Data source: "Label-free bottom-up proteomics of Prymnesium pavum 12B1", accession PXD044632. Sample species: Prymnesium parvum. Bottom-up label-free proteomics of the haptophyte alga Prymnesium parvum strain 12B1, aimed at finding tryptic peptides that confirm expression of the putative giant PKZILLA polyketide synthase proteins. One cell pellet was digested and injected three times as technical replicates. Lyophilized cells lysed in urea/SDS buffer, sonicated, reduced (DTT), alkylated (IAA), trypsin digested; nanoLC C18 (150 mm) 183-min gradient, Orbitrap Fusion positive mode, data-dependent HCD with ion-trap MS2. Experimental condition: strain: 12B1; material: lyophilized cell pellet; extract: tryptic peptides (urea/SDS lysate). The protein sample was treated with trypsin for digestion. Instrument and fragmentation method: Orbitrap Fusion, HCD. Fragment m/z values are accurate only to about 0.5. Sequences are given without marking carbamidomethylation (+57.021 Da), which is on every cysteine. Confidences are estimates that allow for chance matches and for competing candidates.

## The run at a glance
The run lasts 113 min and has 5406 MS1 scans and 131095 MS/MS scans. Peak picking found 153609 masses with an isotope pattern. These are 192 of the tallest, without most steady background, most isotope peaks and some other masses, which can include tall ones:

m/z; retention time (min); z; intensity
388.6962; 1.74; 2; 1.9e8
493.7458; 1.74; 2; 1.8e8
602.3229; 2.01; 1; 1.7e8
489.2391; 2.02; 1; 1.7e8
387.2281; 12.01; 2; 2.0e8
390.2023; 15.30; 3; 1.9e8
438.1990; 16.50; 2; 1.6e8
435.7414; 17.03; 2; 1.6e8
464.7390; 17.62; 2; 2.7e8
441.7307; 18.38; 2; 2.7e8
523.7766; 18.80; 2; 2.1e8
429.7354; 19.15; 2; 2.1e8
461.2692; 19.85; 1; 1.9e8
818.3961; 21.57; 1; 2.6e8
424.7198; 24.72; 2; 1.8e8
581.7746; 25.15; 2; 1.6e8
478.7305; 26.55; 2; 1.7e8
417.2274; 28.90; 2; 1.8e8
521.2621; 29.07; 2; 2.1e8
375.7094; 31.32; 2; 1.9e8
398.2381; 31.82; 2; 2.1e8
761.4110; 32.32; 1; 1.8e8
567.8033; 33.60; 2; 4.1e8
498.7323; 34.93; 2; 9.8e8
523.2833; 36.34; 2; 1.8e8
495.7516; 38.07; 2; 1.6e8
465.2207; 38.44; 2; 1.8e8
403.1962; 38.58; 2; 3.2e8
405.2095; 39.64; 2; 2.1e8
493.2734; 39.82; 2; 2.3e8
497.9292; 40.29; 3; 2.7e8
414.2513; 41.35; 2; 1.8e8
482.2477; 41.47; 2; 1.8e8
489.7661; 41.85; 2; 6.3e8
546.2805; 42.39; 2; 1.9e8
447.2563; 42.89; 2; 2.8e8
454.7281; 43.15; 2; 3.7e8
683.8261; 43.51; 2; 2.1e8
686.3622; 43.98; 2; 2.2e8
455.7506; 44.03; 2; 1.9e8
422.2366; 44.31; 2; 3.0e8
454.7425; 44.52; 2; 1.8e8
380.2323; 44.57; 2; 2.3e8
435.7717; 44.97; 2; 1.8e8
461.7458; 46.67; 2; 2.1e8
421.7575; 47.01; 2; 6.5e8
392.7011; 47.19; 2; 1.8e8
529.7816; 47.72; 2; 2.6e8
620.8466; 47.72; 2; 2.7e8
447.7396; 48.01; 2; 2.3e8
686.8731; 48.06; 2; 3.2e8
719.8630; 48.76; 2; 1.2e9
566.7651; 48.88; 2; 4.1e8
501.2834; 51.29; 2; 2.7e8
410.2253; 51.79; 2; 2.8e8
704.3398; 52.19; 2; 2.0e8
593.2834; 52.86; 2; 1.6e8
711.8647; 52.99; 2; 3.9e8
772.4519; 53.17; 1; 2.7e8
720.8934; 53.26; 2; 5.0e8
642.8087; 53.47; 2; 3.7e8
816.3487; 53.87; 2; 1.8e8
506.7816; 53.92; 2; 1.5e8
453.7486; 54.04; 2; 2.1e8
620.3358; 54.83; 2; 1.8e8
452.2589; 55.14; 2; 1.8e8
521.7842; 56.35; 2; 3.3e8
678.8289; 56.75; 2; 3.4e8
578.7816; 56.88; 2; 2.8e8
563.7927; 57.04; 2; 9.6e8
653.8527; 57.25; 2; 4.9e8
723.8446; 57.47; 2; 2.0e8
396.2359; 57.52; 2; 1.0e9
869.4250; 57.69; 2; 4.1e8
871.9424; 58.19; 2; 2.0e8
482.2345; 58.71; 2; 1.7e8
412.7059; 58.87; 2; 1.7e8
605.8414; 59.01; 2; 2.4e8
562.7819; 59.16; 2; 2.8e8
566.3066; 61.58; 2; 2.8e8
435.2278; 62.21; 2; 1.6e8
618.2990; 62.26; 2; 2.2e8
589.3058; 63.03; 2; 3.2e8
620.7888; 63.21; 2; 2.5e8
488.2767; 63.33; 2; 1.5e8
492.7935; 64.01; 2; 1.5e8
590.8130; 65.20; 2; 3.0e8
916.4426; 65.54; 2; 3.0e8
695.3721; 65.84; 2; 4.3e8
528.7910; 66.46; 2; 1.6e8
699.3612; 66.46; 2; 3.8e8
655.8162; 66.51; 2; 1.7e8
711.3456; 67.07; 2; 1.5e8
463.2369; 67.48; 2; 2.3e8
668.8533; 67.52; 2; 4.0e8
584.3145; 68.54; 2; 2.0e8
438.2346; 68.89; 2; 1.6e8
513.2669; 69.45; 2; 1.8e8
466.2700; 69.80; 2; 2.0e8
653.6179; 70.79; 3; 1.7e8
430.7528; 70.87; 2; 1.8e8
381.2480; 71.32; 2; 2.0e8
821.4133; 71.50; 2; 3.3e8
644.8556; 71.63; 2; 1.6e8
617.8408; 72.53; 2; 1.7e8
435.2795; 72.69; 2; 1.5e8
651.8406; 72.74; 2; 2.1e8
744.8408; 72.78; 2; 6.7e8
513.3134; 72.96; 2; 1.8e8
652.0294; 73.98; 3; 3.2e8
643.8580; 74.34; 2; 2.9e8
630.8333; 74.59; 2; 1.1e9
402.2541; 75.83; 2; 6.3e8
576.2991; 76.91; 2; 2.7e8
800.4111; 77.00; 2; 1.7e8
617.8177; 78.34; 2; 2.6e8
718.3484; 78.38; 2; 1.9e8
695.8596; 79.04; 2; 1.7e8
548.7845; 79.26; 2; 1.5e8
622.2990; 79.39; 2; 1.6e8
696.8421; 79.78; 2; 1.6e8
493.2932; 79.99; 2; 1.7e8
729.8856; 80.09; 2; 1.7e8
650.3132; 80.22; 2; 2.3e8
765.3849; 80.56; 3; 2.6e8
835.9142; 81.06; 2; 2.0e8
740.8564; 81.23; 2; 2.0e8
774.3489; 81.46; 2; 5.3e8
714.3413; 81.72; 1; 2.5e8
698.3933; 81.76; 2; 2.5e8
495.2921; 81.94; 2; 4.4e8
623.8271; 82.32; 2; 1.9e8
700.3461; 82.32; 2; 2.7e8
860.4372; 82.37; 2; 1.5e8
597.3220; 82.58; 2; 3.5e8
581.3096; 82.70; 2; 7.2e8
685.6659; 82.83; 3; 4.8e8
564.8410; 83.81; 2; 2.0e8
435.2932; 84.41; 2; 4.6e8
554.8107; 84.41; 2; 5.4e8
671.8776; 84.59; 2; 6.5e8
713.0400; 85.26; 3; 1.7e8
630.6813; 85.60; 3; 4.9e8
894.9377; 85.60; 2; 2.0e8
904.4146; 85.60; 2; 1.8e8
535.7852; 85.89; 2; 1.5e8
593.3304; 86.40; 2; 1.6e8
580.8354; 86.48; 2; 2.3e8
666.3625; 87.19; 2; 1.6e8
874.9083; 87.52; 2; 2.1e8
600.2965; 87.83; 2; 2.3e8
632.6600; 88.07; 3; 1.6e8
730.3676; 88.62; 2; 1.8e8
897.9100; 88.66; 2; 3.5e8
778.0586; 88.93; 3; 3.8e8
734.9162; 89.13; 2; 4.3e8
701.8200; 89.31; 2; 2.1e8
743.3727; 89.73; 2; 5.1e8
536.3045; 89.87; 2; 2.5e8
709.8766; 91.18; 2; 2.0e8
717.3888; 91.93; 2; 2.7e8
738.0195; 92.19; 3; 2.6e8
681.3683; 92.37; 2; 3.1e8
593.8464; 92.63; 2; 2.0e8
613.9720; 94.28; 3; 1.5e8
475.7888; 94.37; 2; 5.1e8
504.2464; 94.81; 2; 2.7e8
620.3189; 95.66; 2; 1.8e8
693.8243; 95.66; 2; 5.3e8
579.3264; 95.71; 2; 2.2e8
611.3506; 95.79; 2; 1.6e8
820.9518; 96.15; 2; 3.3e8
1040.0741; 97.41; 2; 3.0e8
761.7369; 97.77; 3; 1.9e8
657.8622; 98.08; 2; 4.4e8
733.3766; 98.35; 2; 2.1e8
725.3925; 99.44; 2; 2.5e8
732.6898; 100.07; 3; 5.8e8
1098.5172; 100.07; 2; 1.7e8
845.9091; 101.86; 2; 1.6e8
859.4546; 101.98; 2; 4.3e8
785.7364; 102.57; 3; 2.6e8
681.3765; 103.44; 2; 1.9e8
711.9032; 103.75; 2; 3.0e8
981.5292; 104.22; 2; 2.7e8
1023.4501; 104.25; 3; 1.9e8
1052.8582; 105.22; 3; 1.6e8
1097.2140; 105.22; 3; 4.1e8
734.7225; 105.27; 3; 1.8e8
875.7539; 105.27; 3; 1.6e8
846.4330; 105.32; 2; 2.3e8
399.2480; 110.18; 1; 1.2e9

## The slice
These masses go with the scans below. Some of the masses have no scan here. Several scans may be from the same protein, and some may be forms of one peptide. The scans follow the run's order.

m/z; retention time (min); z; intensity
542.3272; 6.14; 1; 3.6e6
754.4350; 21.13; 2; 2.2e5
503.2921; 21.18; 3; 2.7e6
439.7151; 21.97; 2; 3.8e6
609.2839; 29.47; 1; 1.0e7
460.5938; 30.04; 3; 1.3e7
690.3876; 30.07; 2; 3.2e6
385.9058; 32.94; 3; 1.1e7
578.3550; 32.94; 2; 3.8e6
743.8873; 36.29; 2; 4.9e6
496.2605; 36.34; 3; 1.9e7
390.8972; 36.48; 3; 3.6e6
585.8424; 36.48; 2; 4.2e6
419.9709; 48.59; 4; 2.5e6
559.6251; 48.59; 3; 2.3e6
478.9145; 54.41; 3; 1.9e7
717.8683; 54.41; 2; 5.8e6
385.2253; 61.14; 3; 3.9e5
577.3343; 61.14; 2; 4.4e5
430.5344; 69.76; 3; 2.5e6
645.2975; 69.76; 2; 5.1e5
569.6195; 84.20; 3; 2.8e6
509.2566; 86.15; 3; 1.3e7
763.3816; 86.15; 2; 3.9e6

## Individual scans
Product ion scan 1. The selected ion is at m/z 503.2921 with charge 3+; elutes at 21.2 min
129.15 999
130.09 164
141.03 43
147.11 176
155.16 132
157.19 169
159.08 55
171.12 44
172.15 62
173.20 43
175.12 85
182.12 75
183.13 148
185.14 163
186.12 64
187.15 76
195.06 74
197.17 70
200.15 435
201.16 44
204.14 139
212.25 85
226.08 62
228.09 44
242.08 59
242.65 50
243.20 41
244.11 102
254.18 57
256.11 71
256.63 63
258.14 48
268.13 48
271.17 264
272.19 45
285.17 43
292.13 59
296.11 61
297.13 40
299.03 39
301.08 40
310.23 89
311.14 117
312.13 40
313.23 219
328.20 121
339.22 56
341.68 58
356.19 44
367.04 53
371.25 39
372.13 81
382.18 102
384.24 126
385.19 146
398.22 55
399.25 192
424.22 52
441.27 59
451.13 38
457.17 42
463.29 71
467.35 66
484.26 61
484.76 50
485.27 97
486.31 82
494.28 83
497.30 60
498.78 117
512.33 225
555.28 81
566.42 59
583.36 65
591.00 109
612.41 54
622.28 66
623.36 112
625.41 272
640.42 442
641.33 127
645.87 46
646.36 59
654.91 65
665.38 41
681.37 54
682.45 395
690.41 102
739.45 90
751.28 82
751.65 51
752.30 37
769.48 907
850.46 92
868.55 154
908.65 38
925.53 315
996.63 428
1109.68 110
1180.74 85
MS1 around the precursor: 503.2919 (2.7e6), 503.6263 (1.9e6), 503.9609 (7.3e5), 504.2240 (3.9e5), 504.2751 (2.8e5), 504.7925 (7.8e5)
Peptide: KAQAIAGVSGPRPAGK
ID confidence: almost certain, 99%
Lower-ranked matches: none in contention
Protein: Nucleoside-diphosphate kinase (AB1Y20_013853, A0AB34IGK2)
Assigned peaks: 147.11 y(1)+; 204.14 y(2)+; 372.13 y(4)+; 625.41 y(6)+; 313.23 y(6)++; 682.45 y(7)+; 341.68 y(7)++; 769.48 y(8)+; 385.19 y(8)++; 868.55 y(9)+; 925.53 y(10)+; 463.29 y(10)++; 996.63 y(11)+; 498.78 y(11)++; 1109.68 y(12)+; 555.28 y(12)++; 1180.74 y(13)+; 591.00 y(13)++; 654.91 y(14)++; 690.41 y(15)++; 200.15 b(2)+; 328.20 b(3)+; 399.25 b(4)+; 512.33 b(5)+; 583.36 b(6)+; 640.42 b(7)+; 739.45 b(8)+; 129.15 y(1)-H2O+; 258.14 y(3)-NH3+; 665.38 y(7)-NH3+; 850.46 y(9)-H2O+; 182.12 b(2)-H2O+; 183.13 b(2)-NH3+; 310.23 b(3)-H2O+; 311.14 b(3)-NH3+; 382.18 b(4)-NH3+; 494.28 b(5)-H2O+; 623.36 b(7)-NH3+; 172.15 a(2)+; 612.41 a(7)+; 641.33 b(7)+ M+1

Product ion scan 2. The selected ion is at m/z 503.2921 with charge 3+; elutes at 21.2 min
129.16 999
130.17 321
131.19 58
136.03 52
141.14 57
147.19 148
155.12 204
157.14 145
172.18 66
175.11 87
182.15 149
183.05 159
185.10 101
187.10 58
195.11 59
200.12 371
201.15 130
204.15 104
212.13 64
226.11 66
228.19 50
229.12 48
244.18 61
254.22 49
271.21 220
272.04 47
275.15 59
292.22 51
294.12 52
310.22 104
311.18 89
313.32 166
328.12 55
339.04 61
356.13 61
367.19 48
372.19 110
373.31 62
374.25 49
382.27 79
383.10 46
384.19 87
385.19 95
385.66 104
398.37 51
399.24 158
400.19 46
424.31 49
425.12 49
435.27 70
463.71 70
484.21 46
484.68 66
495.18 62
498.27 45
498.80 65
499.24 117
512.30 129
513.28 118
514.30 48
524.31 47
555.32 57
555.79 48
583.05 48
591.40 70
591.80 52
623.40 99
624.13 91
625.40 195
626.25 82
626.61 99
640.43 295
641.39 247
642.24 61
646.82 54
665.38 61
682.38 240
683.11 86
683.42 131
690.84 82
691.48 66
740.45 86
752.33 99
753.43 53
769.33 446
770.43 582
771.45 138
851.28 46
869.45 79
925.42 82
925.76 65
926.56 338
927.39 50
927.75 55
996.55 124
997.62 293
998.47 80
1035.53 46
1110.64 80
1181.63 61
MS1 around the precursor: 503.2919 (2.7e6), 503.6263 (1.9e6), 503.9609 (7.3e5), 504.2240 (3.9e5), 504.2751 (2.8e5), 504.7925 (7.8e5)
The same precursor as scan 1 and at about the same time. The peaks in common include scan 1's y(6)++, y(7)+, y(8)+, y(8)++, y(10)+, y(11)+, y(11)++ and y(15)++.
Peptide: KAQAIAGVSGPRPAGK
ID confidence: almost certain, 99%
Lower-ranked matches: none in contention
Protein: Nucleoside-diphosphate kinase (AB1Y20_013853, A0AB34IGK2)
Assigned peaks: 147.19 y(1)+; 204.15 y(2)+; 275.15 y(3)+; 372.19 y(4)+; 625.40 y(6)+; 313.32 y(6)++; 682.38 y(7)+; 769.33 y(8)+; 385.66 y(8)++; 925.42 y(10)+; 996.55 y(11)+; 499.24 y(11)++; 690.84 y(15)++; 200.12 b(2)+; 328.12 b(3)+; 399.24 b(4)+; 512.30 b(5)+; 292.22 b(6)++; 640.43 b(7)+; 129.16 y(1)-H2O+; 665.38 y(7)-NH3+; 182.15 b(2)-H2O+; 183.05 b(2)-NH3+; 310.22 b(3)-H2O+; 623.40 b(7)-NH3+; 172.18 a(2)+; 400.19 b(4)+ M+1; 626.25 y(6)+ M+1

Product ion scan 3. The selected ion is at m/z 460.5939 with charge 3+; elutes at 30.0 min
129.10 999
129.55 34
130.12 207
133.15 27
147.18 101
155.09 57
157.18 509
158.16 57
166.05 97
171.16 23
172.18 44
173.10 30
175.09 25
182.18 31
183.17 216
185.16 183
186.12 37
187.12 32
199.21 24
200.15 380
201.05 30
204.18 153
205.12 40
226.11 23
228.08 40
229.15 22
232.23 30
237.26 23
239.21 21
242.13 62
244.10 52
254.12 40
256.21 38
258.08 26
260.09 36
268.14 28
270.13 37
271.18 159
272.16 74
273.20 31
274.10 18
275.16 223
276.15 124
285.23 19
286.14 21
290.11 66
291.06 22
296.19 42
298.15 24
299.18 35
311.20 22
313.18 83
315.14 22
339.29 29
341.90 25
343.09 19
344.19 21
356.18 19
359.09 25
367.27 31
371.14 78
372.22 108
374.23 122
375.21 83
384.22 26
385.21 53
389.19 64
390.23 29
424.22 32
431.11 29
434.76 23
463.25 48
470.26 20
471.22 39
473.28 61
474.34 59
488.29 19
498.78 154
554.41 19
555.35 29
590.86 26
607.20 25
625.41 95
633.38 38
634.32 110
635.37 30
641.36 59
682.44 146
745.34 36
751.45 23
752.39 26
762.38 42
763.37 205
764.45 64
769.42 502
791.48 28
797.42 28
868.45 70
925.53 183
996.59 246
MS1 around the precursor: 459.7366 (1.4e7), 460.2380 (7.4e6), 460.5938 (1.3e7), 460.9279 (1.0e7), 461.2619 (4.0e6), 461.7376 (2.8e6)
Against scan 1, the neutral mass is about 128.09 Da lighter. The peaks in common include that scan's y(8)++, y(9)+, y(10)+, y(10)++, y(11)+, y(11)++, y(12)++ and y(13)++. Shifted by that mass: scan 1's b(3)+ to 200.15 (b(2)+ here), b(4)+ to 271.18 (b(3)+ here), b(5)+ to 384.22 (b(4)+ here).
Peptide: AQAIAGVSGPRPAGK
ID confidence: almost certain, 99%
Lower-ranked matches: none in contention
Protein: Nucleoside-diphosphate kinase (AB1Y20_013853, A0AB34IGK2)
Assigned peaks: 147.18 y(1)+; 204.18 y(2)+; 275.16 y(3)+; 372.22 y(4)+; 625.41 y(6)+; 313.18 y(6)++; 682.44 y(7)+; 769.42 y(8)+; 385.21 y(8)++; 868.45 y(9)+; 434.76 y(9)++; 925.53 y(10)+; 463.25 y(10)++; 996.59 y(11)+; 498.78 y(11)++; 555.35 y(12)++; 590.86 y(13)++; 200.15 b(2)+; 271.18 b(3)+; 384.22 b(4)+; 129.10 y(1)-H2O+; 183.17 b(2)-NH3+; 254.12 b(3)-NH3+; 367.27 b(4)-NH3+; 172.18 a(2)+

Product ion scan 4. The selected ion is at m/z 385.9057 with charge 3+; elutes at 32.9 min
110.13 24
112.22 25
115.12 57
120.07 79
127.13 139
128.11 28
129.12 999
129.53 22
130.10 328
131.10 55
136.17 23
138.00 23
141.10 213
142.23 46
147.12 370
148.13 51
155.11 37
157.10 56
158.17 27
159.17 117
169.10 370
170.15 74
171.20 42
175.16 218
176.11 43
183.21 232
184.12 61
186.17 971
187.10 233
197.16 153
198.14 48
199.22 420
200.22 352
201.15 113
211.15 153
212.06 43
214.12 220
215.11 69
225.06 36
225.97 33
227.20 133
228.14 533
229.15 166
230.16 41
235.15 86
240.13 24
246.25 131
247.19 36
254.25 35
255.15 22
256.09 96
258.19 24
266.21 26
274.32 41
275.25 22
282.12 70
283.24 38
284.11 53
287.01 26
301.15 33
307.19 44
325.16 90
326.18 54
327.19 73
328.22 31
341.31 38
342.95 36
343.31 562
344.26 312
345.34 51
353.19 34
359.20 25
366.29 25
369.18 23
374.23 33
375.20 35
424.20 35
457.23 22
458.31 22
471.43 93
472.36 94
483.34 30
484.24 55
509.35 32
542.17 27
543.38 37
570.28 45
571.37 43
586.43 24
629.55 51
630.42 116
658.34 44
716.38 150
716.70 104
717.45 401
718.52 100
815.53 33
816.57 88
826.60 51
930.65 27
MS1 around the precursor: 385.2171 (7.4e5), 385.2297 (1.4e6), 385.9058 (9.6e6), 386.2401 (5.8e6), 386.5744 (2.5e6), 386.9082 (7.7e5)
Peptide: ILNVSSAKPVK
ID confidence: almost certain, 99%
Lower-ranked matches: none in contention
Protein: Pyruvate kinase (AB1Y20_000413, A0AB34K904)
Assigned peaks: 147.12 y(1)+; 246.25 y(2)+; 471.43 y(4)+; 716.38 y(7)+; 815.53 y(8)+; 227.20 b(2)+; 341.31 b(3)+; 129.12 y(1)-H2O+; 228.14 y(2)-H2O+; 325.16 y(3)-H2O+; 199.22 a(2)+; 343.31 y(3)+ or b(7)++

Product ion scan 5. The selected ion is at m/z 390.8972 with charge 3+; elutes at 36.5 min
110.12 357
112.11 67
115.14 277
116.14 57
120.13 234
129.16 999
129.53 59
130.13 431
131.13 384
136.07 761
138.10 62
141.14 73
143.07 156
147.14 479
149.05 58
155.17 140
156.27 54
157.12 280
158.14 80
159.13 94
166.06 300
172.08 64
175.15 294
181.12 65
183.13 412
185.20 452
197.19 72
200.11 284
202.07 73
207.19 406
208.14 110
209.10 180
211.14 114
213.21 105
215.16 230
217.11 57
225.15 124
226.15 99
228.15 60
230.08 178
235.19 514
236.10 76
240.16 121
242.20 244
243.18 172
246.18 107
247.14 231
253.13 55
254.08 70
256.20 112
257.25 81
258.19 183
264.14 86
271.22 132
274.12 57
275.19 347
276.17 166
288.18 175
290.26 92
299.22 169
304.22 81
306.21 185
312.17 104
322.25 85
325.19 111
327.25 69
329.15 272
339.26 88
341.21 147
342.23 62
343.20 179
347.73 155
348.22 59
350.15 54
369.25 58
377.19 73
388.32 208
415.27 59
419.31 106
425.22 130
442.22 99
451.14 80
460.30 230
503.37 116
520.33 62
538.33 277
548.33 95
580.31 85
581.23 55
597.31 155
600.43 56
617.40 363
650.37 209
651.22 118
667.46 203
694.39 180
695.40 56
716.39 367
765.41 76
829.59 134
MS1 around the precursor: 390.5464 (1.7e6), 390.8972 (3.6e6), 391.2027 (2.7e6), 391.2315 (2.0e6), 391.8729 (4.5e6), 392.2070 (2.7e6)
Peptide: AQAALVNDLKK
ID confidence: almost certain, 99%
Lower-ranked matches: none in contention
Protein: L-type lectin-like domain-containing protein (AB1Y20_006791, A0AB34J1P1)
Assigned peaks: 147.14 y(1)+; 275.19 y(2)+; 138.10 y(2)++; 388.32 y(3)+; 503.37 y(4)+; 617.40 y(5)+; 716.39 y(6)+; 829.59 y(7)+; 415.27 y(7)++; 200.11 b(2)+; 271.22 b(3)+; 228.15 b(5)++; 129.16 y(1)-H2O+; 258.19 y(2)-NH3+; 253.13 b(3)-H2O+; 254.08 b(3)-NH3+; 325.19 b(4)-NH3+; 650.37 b(7)-H2O+; 765.41 b(8)-H2O+; 172.08 a(2)+; 651.22 b(7)-H2O+ M+1

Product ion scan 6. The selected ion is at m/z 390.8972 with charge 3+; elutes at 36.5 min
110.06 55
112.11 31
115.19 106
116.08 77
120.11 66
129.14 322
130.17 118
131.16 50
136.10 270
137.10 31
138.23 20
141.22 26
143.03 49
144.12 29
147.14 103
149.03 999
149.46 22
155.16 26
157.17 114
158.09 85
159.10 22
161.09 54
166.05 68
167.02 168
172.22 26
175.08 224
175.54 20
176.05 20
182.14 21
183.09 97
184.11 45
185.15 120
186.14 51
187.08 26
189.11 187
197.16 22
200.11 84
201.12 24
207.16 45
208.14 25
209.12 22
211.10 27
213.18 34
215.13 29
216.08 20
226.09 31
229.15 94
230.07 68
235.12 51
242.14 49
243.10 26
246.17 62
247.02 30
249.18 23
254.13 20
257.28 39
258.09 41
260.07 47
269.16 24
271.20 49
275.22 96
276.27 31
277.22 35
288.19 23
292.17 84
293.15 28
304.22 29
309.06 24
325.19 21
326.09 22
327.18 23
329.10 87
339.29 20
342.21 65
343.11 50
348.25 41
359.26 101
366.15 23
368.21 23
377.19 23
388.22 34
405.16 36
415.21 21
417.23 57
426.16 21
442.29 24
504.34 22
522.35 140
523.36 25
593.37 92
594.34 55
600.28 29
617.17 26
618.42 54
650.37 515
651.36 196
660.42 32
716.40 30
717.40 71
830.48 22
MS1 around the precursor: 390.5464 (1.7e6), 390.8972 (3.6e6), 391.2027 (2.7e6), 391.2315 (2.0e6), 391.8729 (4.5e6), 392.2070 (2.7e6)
Same precursor as scan 5 and at about the same time. The peaks in common include scan 5's b(2)+, b(3)+, y(1)+, y(2)+, y(3)+ and y(6)+.
Peptide: AQAALVNDLKK
ID confidence: almost certain, 99%
Lower-ranked matches: none in contention
Protein: L-type lectin-like domain-containing protein (AB1Y20_006791, A0AB34J1P1)
Assigned peaks: 147.14 y(1)+; 275.22 y(2)+; 388.22 y(3)+; 716.40 y(6)+; 200.11 b(2)+; 271.20 b(3)+; 136.10 b(3)++; 342.21 b(4)+; 129.14 y(1)-H2O+; 183.09 b(2)-NH3+; 650.37 b(7)-H2O+; 651.36 b(7)-H2O+ M+1

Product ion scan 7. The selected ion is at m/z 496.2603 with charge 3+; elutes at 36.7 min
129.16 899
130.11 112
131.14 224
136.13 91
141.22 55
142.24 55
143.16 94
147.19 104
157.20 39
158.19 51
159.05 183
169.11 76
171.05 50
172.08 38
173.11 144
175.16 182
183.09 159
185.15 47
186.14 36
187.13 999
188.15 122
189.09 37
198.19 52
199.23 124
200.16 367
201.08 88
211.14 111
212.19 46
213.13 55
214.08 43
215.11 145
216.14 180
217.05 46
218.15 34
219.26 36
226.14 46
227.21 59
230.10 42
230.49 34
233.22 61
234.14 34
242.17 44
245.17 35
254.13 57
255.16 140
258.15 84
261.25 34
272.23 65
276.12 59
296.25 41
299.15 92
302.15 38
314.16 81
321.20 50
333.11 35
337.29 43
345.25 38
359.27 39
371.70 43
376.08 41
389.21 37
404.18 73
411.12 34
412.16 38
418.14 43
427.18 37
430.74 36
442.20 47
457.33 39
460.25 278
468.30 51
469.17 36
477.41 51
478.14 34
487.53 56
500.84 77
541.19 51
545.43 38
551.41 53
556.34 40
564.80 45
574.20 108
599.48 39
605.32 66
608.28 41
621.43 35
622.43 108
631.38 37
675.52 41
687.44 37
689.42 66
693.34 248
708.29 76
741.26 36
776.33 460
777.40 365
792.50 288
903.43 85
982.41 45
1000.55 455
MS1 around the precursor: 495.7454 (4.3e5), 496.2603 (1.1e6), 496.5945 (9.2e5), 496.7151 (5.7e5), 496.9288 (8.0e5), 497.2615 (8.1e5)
Peptide: ASLSKPSELNPSEK
ID confidence: almost certain, 99%
Lower-ranked matches: none in contention
Protein: Nucleoside-diphosphate kinase (AB1Y20_013853, A0AB34IGK2)
Assigned peaks: 147.19 y(1)+; 276.12 y(2)+; 460.25 y(4)+; 574.20 y(5)+; 687.44 y(6)+; 903.43 y(8)+; 1000.55 y(9)+; 500.84 y(9)++; 564.80 y(10)++; 608.28 y(11)++; 159.05 b(2)+; 272.23 b(3)+; 359.27 b(4)+; 129.16 y(1)-H2O+; 258.15 y(2)-H2O+; 442.20 y(4)-H2O+; 254.13 b(3)-H2O+; 131.14 a(2)+

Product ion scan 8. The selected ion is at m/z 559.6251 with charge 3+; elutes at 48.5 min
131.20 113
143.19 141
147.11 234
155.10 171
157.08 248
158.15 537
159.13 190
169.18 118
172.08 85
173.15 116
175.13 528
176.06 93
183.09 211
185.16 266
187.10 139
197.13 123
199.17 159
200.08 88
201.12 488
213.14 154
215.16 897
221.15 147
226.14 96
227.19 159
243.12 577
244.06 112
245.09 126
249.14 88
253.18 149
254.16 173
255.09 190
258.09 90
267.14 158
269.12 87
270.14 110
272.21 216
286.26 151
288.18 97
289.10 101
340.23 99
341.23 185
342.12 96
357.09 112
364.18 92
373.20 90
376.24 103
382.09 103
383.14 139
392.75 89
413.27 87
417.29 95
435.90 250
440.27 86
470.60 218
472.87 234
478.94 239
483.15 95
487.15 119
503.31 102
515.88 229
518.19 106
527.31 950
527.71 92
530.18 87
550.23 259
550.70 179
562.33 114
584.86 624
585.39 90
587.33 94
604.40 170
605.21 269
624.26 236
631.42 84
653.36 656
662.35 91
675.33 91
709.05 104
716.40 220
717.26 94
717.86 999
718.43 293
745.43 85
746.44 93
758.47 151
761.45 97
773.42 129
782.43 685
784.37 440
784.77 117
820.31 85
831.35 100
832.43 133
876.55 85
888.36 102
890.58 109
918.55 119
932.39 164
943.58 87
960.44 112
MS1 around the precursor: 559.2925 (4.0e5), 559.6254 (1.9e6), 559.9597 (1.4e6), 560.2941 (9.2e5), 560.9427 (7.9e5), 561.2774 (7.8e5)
Peptide: LEEHDLRPAEALQR
ID confidence: almost certain, 99%
Lower-ranked matches: none in contention
Protein: L-type lectin-like domain-containing protein (AB1Y20_006791, A0AB34J1P1)
Assigned peaks: 175.13 y(1)+; 784.37 y(7)+; 392.75 y(7)++; 527.31 y(9)++; 584.86 y(10)++; 653.36 y(11)++; 717.86 y(12)++; 782.43 y(13)++; 243.12 b(2)+; 624.26 b(5)+; 631.42 b(11)++; 215.16 a(2)+

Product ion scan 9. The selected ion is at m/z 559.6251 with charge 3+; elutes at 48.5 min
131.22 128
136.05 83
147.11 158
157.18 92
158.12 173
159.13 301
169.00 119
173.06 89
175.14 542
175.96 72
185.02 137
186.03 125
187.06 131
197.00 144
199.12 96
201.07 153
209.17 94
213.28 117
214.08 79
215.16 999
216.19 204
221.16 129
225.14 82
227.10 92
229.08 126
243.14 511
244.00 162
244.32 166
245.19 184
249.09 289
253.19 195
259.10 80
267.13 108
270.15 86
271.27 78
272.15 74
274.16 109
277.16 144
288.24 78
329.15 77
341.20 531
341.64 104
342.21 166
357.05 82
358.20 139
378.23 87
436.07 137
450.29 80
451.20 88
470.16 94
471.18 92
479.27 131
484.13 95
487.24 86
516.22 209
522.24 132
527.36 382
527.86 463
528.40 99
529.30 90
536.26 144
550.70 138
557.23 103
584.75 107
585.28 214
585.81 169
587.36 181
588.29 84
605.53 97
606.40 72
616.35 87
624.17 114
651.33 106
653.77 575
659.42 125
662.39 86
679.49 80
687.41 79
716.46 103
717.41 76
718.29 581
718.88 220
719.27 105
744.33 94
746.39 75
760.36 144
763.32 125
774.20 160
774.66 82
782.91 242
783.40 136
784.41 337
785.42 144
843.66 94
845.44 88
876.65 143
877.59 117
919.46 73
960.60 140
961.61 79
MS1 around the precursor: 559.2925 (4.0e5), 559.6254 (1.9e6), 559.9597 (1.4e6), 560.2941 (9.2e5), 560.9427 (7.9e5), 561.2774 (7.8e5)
Same precursor as scan 8 and at about the same time. Recurring here: that scan's b(2)+, b(5)+, y(1)+, y(7)+, y(9)++, y(10)++, y(11)++ and y(12)++.
Peptide: LEEHDLRPAEALQR
ID confidence: almost certain, 98%
Lower-ranked matches: none in contention
Protein: L-type lectin-like domain-containing protein (AB1Y20_006791, A0AB34J1P1)
Assigned peaks: 175.14 y(1)+; 487.24 y(4)+; 616.35 y(5)+; 687.41 y(6)+; 784.41 y(7)+; 527.36 y(9)++; 584.75 y(10)++; 653.77 y(11)++; 718.29 y(12)++; 243.14 b(2)+; 624.17 b(5)+; 225.14 b(2)-H2O+; 215.16 a(2)+; 785.42 y(7)+ M+1

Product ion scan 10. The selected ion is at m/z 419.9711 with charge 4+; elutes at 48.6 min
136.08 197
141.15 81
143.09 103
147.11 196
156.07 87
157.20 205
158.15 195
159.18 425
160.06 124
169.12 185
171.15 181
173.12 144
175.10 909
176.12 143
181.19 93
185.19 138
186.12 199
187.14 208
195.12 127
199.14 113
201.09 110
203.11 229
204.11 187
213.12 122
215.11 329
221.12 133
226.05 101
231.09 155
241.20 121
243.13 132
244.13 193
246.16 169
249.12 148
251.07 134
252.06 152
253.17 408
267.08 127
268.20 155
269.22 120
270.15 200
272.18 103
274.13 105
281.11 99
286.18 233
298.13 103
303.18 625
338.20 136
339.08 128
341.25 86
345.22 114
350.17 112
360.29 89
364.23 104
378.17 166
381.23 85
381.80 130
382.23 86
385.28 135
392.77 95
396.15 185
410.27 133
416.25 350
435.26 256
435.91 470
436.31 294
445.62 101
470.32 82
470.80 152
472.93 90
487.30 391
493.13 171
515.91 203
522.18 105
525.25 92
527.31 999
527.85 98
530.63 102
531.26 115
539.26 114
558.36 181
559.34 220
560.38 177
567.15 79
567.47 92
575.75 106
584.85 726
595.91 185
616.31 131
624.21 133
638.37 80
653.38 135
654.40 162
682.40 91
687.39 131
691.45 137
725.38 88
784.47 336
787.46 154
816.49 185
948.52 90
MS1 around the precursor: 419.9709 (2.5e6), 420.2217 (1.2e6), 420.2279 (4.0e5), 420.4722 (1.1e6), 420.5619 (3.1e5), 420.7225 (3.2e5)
The same neutral mass as scan 8, in a different charge state and at about the same time. Recurring here: scan 8's b(2)+, b(5)+, y(1)+, y(7)+, y(7)++, y(9)++, y(10)++ and y(11)++.
Peptide: LEEHDLRPAEALQR
ID confidence: almost certain, 99%
Lower-ranked matches: none in contention
Protein: L-type lectin-like domain-containing protein (AB1Y20_006791, A0AB34J1P1)
Assigned peaks: 175.10 y(1)+; 303.18 y(2)+; 416.25 y(3)+; 487.30 y(4)+; 616.31 y(5)+; 687.39 y(6)+; 784.47 y(7)+; 392.77 y(7)++; 470.80 y(8)++; 527.31 y(9)++; 584.85 y(10)++; 653.38 y(11)++; 435.91 y(11)+++; 243.13 b(2)+; 624.21 b(5)+; 531.26 b(9)++; 595.91 b(10)++; 286.18 y(2)-NH3+; 470.32 y(4)-NH3+; 215.11 a(2)+

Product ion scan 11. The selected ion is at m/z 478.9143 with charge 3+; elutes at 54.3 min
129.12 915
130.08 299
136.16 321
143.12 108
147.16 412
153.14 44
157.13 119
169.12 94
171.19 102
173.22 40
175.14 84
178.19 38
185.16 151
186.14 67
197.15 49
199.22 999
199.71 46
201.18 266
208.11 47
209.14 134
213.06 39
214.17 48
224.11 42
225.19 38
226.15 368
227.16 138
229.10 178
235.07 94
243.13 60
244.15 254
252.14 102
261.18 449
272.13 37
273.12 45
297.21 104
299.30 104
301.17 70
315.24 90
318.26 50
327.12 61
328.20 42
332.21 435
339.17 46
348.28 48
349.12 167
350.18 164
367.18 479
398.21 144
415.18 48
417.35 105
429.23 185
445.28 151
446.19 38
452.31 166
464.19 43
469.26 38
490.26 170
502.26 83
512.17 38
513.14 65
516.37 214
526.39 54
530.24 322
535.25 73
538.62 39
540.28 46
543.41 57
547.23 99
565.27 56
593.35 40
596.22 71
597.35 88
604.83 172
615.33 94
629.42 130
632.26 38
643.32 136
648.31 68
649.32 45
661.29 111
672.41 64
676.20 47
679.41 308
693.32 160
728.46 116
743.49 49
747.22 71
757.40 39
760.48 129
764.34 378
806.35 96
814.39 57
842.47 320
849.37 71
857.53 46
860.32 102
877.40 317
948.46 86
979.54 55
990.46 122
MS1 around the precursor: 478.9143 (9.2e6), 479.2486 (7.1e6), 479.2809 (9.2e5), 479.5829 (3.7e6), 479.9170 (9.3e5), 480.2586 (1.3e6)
Peptide: LIDNHYYAIANK
ID confidence: almost certain, 99%
Lower-ranked matches: none in contention
Protein: Nucleoside-diphosphate kinase (AB1Y20_013853, A0AB34IGK2)
Assigned peaks: 147.16 y(1)+; 261.18 y(2)+; 332.21 y(3)+; 445.28 y(4)+; 516.37 y(5)+; 679.41 y(6)+; 842.47 y(7)+; 979.54 y(8)+; 490.26 y(8)++; 547.23 y(9)++; 604.83 y(10)++; 661.29 y(11)++; 593.35 b(5)+; 297.21 b(5)++; 990.46 b(8)+; 129.12 y(1)-H2O+; 243.13 y(2)-H2O+; 244.15 y(2)-NH3+; 209.14 b(2)-H2O+; 199.22 a(2)+; 136.16 imm(Y); 446.19 y(4)+ M+1

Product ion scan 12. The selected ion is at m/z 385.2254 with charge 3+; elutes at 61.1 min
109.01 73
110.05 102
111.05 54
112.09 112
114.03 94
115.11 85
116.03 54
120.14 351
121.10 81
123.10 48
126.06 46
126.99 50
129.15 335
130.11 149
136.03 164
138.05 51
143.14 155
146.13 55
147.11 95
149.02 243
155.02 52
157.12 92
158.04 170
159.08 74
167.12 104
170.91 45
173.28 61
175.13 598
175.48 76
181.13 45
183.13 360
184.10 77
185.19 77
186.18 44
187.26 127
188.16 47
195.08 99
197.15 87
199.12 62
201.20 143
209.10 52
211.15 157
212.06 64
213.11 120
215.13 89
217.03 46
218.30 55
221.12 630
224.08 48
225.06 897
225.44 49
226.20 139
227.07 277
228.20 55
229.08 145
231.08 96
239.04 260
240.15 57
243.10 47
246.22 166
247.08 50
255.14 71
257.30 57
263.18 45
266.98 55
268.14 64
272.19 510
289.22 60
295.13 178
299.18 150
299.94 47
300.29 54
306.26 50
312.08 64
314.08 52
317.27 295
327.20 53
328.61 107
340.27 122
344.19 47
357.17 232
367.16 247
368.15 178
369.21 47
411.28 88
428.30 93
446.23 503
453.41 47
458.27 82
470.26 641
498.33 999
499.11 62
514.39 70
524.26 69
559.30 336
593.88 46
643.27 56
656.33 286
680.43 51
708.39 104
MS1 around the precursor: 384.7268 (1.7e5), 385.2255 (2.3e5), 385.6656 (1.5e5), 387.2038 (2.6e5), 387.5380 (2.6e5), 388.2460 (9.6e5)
Peptide: RDLLPLEAAR
ID confidence: almost certain, 99%
Lower-ranked matches: none in contention
Protein: Uncharacterized protein (AB1Y20_019270, A0AB34JS19)
Assigned peaks: 175.13 y(1)+; 246.22 y(2)+; 317.27 y(3)+; 446.23 y(4)+; 559.30 y(5)+; 656.33 y(6)+; 328.61 y(6)++; 272.19 b(2)+; 498.33 b(4)+; 708.39 b(6)+; 157.12 y(1)-H2O+; 299.18 y(3)-H2O+; 255.14 b(2)-NH3+; 129.15 a(1)+; 357.17 a(3)+

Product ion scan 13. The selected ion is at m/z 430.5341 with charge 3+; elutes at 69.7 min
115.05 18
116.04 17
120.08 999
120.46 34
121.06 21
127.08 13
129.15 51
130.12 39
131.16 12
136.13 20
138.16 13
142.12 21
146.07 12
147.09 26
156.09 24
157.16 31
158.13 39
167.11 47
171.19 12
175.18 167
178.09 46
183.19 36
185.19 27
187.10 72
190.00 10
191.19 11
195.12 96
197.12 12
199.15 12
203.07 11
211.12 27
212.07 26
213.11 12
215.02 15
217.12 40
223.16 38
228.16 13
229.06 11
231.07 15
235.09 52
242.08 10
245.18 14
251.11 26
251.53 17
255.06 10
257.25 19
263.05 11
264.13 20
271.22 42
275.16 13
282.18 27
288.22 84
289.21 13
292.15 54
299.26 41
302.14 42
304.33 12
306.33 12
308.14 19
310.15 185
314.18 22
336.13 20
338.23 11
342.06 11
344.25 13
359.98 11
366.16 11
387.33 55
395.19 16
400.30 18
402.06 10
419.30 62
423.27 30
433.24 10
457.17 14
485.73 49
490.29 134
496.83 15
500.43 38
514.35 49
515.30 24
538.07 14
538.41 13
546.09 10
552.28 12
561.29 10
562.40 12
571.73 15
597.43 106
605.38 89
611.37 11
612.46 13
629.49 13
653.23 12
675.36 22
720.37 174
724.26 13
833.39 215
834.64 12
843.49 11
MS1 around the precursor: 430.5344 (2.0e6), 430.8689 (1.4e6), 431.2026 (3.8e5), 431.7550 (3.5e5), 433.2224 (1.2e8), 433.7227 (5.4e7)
Peptide: FDGHLDDAMLR
ID confidence: almost certain, 99%
Lower-ranked matches: none in contention
Protein: Uncharacterized protein (AB1Y20_020175, A0AB34JST7)
Assigned peaks: 175.18 y(1)+; 288.22 y(2)+; 419.30 y(3)+; 490.29 y(4)+; 605.38 y(5)+; 720.37 y(6)+; 833.39 y(7)+; 485.73 y(8)++; 514.35 y(9)++; 157.16 y(1)-H2O+; 158.13 y(1)-NH3+; 271.22 y(2)-NH3+; 302.14 b(3)-H2O+; 235.09 a(2)+; 292.15 a(3)+; 120.08 imm(F)

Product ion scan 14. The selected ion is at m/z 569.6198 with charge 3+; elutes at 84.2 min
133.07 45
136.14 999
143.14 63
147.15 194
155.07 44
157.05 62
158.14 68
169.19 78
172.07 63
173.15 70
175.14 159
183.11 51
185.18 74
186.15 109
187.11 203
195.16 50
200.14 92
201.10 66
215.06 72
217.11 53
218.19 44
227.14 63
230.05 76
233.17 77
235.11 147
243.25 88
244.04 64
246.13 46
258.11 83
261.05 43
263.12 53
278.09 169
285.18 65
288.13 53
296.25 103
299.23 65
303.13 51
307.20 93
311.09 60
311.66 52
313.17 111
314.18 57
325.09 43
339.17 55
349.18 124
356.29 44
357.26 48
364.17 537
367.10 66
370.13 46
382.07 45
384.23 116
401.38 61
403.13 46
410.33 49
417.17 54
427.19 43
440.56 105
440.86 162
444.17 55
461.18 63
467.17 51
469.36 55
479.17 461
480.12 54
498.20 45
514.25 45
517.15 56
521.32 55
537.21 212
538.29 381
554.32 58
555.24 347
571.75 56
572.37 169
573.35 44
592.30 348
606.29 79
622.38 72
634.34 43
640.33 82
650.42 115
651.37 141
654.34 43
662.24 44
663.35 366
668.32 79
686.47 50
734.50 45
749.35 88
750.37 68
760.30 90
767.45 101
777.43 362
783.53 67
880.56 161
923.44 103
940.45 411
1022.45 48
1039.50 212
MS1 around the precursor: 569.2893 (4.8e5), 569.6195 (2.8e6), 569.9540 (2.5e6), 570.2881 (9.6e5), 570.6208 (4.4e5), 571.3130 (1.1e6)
Peptide: QALANGIVYNAIDGCK
ID confidence: almost certain, 99%
Lower-ranked matches: none in contention
Protein: Nucleoside-diphosphate kinase (AB1Y20_013853, A0AB34IGK2)
Assigned peaks: 147.15 y(1)+; 307.20 y(2)+; 364.17 y(3)+; 479.17 y(4)+; 592.30 y(5)+; 663.35 y(6)+; 777.43 y(7)+; 940.45 y(8)+; 1039.50 y(9)+; 200.14 b(2)+; 313.17 b(3)+; 384.23 b(4)+; 498.20 b(5)+; 555.24 b(6)+; 668.32 b(7)+; 767.45 b(8)+; 461.18 y(4)-H2O+; 760.30 y(7)-NH3+; 923.44 y(8)-NH3+; 296.25 b(3)-NH3+; 537.21 b(6)-H2O+; 538.29 b(6)-NH3+; 650.42 b(7)-H2O+; 651.37 b(7)-NH3+; 172.07 a(2)+; 285.18 a(3)+; 136.14 imm(Y); 480.12 y(4)+ M+1

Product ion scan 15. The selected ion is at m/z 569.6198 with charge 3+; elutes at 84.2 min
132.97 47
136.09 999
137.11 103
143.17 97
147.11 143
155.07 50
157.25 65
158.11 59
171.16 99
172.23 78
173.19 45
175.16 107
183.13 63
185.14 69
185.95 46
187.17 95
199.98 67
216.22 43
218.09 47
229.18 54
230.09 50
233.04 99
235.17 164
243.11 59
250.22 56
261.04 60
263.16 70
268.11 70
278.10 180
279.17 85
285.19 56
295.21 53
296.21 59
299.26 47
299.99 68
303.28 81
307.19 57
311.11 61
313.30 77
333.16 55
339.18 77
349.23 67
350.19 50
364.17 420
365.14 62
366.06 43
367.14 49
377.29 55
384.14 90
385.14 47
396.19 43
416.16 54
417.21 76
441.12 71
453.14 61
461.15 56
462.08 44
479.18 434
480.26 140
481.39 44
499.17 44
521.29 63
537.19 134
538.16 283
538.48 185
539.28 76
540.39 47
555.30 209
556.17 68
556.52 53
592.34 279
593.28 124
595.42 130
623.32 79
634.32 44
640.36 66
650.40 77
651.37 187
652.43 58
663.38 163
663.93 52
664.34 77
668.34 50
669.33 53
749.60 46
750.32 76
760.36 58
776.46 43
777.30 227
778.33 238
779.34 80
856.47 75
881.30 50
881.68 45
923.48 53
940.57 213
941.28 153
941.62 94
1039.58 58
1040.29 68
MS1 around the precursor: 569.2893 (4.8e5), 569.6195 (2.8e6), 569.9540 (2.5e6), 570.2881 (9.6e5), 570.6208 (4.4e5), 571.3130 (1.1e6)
The same precursor as scan 14 and at about the same time. Recurring here: scan 14's y(2)+, y(3)+, y(4)+, y(5)+, y(6)+, y(7)+, y(8)+ and y(9)+.
Peptide: QALANGIVYNAIDGCK
ID confidence: almost certain, 99%
Lower-ranked matches: none in contention
Protein: Nucleoside-diphosphate kinase (AB1Y20_013853, A0AB34IGK2)
Assigned peaks: 147.11 y(1)+; 307.19 y(2)+; 364.17 y(3)+; 479.18 y(4)+; 592.34 y(5)+; 663.38 y(6)+; 777.30 y(7)+; 940.57 y(8)+; 1039.58 y(9)+; 555.30 b(6)+; 668.34 b(7)+; 461.15 y(4)-H2O+; 760.36 y(7)-NH3+; 295.21 b(3)-H2O+; 296.21 b(3)-NH3+; 537.19 b(6)-H2O+; 650.40 b(7)-H2O+; 651.37 b(7)-NH3+; 285.19 a(3)+; 384.14 b(4)+ or b(8)++; 136.09 imm(Y); 365.14 y(3)+ M+1; 556.17 b(6)+ M+1; 593.28 y(5)+ M+1; 652.43 b(7)-NH3+ M+1

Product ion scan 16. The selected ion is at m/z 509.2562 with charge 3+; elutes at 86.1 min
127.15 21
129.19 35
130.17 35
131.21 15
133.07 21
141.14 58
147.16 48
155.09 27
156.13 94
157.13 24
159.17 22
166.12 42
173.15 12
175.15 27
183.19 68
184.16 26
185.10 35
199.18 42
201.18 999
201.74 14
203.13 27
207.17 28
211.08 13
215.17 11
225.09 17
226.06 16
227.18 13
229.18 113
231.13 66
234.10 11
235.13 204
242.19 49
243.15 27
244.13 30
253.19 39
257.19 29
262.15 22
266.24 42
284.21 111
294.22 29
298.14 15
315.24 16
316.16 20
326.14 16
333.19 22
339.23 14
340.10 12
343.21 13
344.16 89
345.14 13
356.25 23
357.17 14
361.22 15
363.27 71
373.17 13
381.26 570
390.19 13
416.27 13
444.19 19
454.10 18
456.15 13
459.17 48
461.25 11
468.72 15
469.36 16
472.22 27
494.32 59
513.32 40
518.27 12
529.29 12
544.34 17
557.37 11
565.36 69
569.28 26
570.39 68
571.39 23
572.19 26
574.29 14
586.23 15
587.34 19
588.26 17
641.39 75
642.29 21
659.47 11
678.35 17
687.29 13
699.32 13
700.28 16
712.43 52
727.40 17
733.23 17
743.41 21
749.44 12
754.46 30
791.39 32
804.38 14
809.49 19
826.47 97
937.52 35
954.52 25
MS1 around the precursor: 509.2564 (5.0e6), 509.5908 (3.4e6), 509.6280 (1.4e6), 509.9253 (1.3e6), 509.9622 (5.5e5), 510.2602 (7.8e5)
Peptide: DIDDLQNFAIPHK
ID confidence: almost certain, 99%
Lower-ranked matches: none in contention
Protein: Pyruvate kinase (AB1Y20_000413, A0AB34K904)
Assigned peaks: 147.16 y(1)+; 284.21 y(2)+; 381.26 y(3)+; 494.32 y(4)+; 565.36 y(5)+; 712.43 y(6)+; 826.47 y(7)+; 954.52 y(8)+; 229.18 b(2)+; 344.16 b(3)+; 459.17 b(4)+; 572.19 b(5)+; 363.27 y(3)-H2O+; 937.52 y(8)-NH3+; 201.18 a(2)+

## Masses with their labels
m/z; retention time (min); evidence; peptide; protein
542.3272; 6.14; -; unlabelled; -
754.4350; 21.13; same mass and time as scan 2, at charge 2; KAQAIAGVSGPRPAGK; Nucleoside-diphosphate kinase (A0AB34IGK2)
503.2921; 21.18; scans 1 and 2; KAQAIAGVSGPRPAGK; Nucleoside-diphosphate kinase (A0AB34IGK2)
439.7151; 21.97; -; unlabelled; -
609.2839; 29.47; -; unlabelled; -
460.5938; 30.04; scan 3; AQAIAGVSGPRPAGK; Nucleoside-diphosphate kinase (A0AB34IGK2)
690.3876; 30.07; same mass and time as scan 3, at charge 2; AQAIAGVSGPRPAGK; Nucleoside-diphosphate kinase (A0AB34IGK2)
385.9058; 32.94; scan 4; ILNVSSAKPVK; Pyruvate kinase (A0AB34K904)
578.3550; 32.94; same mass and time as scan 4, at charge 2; ILNVSSAKPVK; Pyruvate kinase (A0AB34K904)
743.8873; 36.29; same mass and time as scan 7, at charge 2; ASLSKPSELNPSEK; Nucleoside-diphosphate kinase (A0AB34IGK2)
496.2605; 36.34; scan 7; ASLSKPSELNPSEK; Nucleoside-diphosphate kinase (A0AB34IGK2)
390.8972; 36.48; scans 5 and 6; AQAALVNDLKK; L-type lectin-like domain-containing protein (A0AB34J1P1)
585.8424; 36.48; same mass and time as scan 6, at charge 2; AQAALVNDLKK; L-type lectin-like domain-containing protein (A0AB34J1P1)
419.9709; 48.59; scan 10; LEEHDLRPAEALQR; L-type lectin-like domain-containing protein (A0AB34J1P1)
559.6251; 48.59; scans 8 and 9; LEEHDLRPAEALQR; L-type lectin-like domain-containing protein (A0AB34J1P1)
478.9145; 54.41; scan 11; LIDNHYYAIANK; Nucleoside-diphosphate kinase (A0AB34IGK2)
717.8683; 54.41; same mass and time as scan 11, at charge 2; LIDNHYYAIANK; Nucleoside-diphosphate kinase (A0AB34IGK2)
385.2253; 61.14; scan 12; RDLLPLEAAR; Uncharacterized protein (A0AB34JS19)
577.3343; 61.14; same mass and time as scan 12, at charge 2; RDLLPLEAAR; Uncharacterized protein (A0AB34JS19)
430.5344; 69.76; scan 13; FDGHLDDAMLR; Uncharacterized protein (A0AB34JST7)
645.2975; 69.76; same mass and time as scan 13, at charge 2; FDGHLDDAMLR; Uncharacterized protein (A0AB34JST7)
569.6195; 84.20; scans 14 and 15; QALANGIVYNAIDGCK; Nucleoside-diphosphate kinase (A0AB34IGK2)
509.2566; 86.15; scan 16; DIDDLQNFAIPHK; Pyruvate kinase (A0AB34K904)
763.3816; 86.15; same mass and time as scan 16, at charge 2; DIDDLQNFAIPHK; Pyruvate kinase (A0AB34K904)

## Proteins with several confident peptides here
- Scans 1, 2, 3, 7, 11, 14 and 15: 5 peptides of Nucleoside-diphosphate kinase (AB1Y20_013853, A0AB34IGK2). These scans cover residues 221-236, 283-308 and 323-338 of its 413 residues.
- Scans 4 and 16: 2 peptides of Pyruvate kinase (AB1Y20_000413, A0AB34K904). These scans cover residues 208-220 and 515-525 of its 530 residues.
- Scans 5, 6, 8, 9 and 10: 2 peptides of L-type lectin-like domain-containing protein (AB1Y20_006791, A0AB34J1P1). These scans cover residues 313-326 and 400-410 of its 452 residues.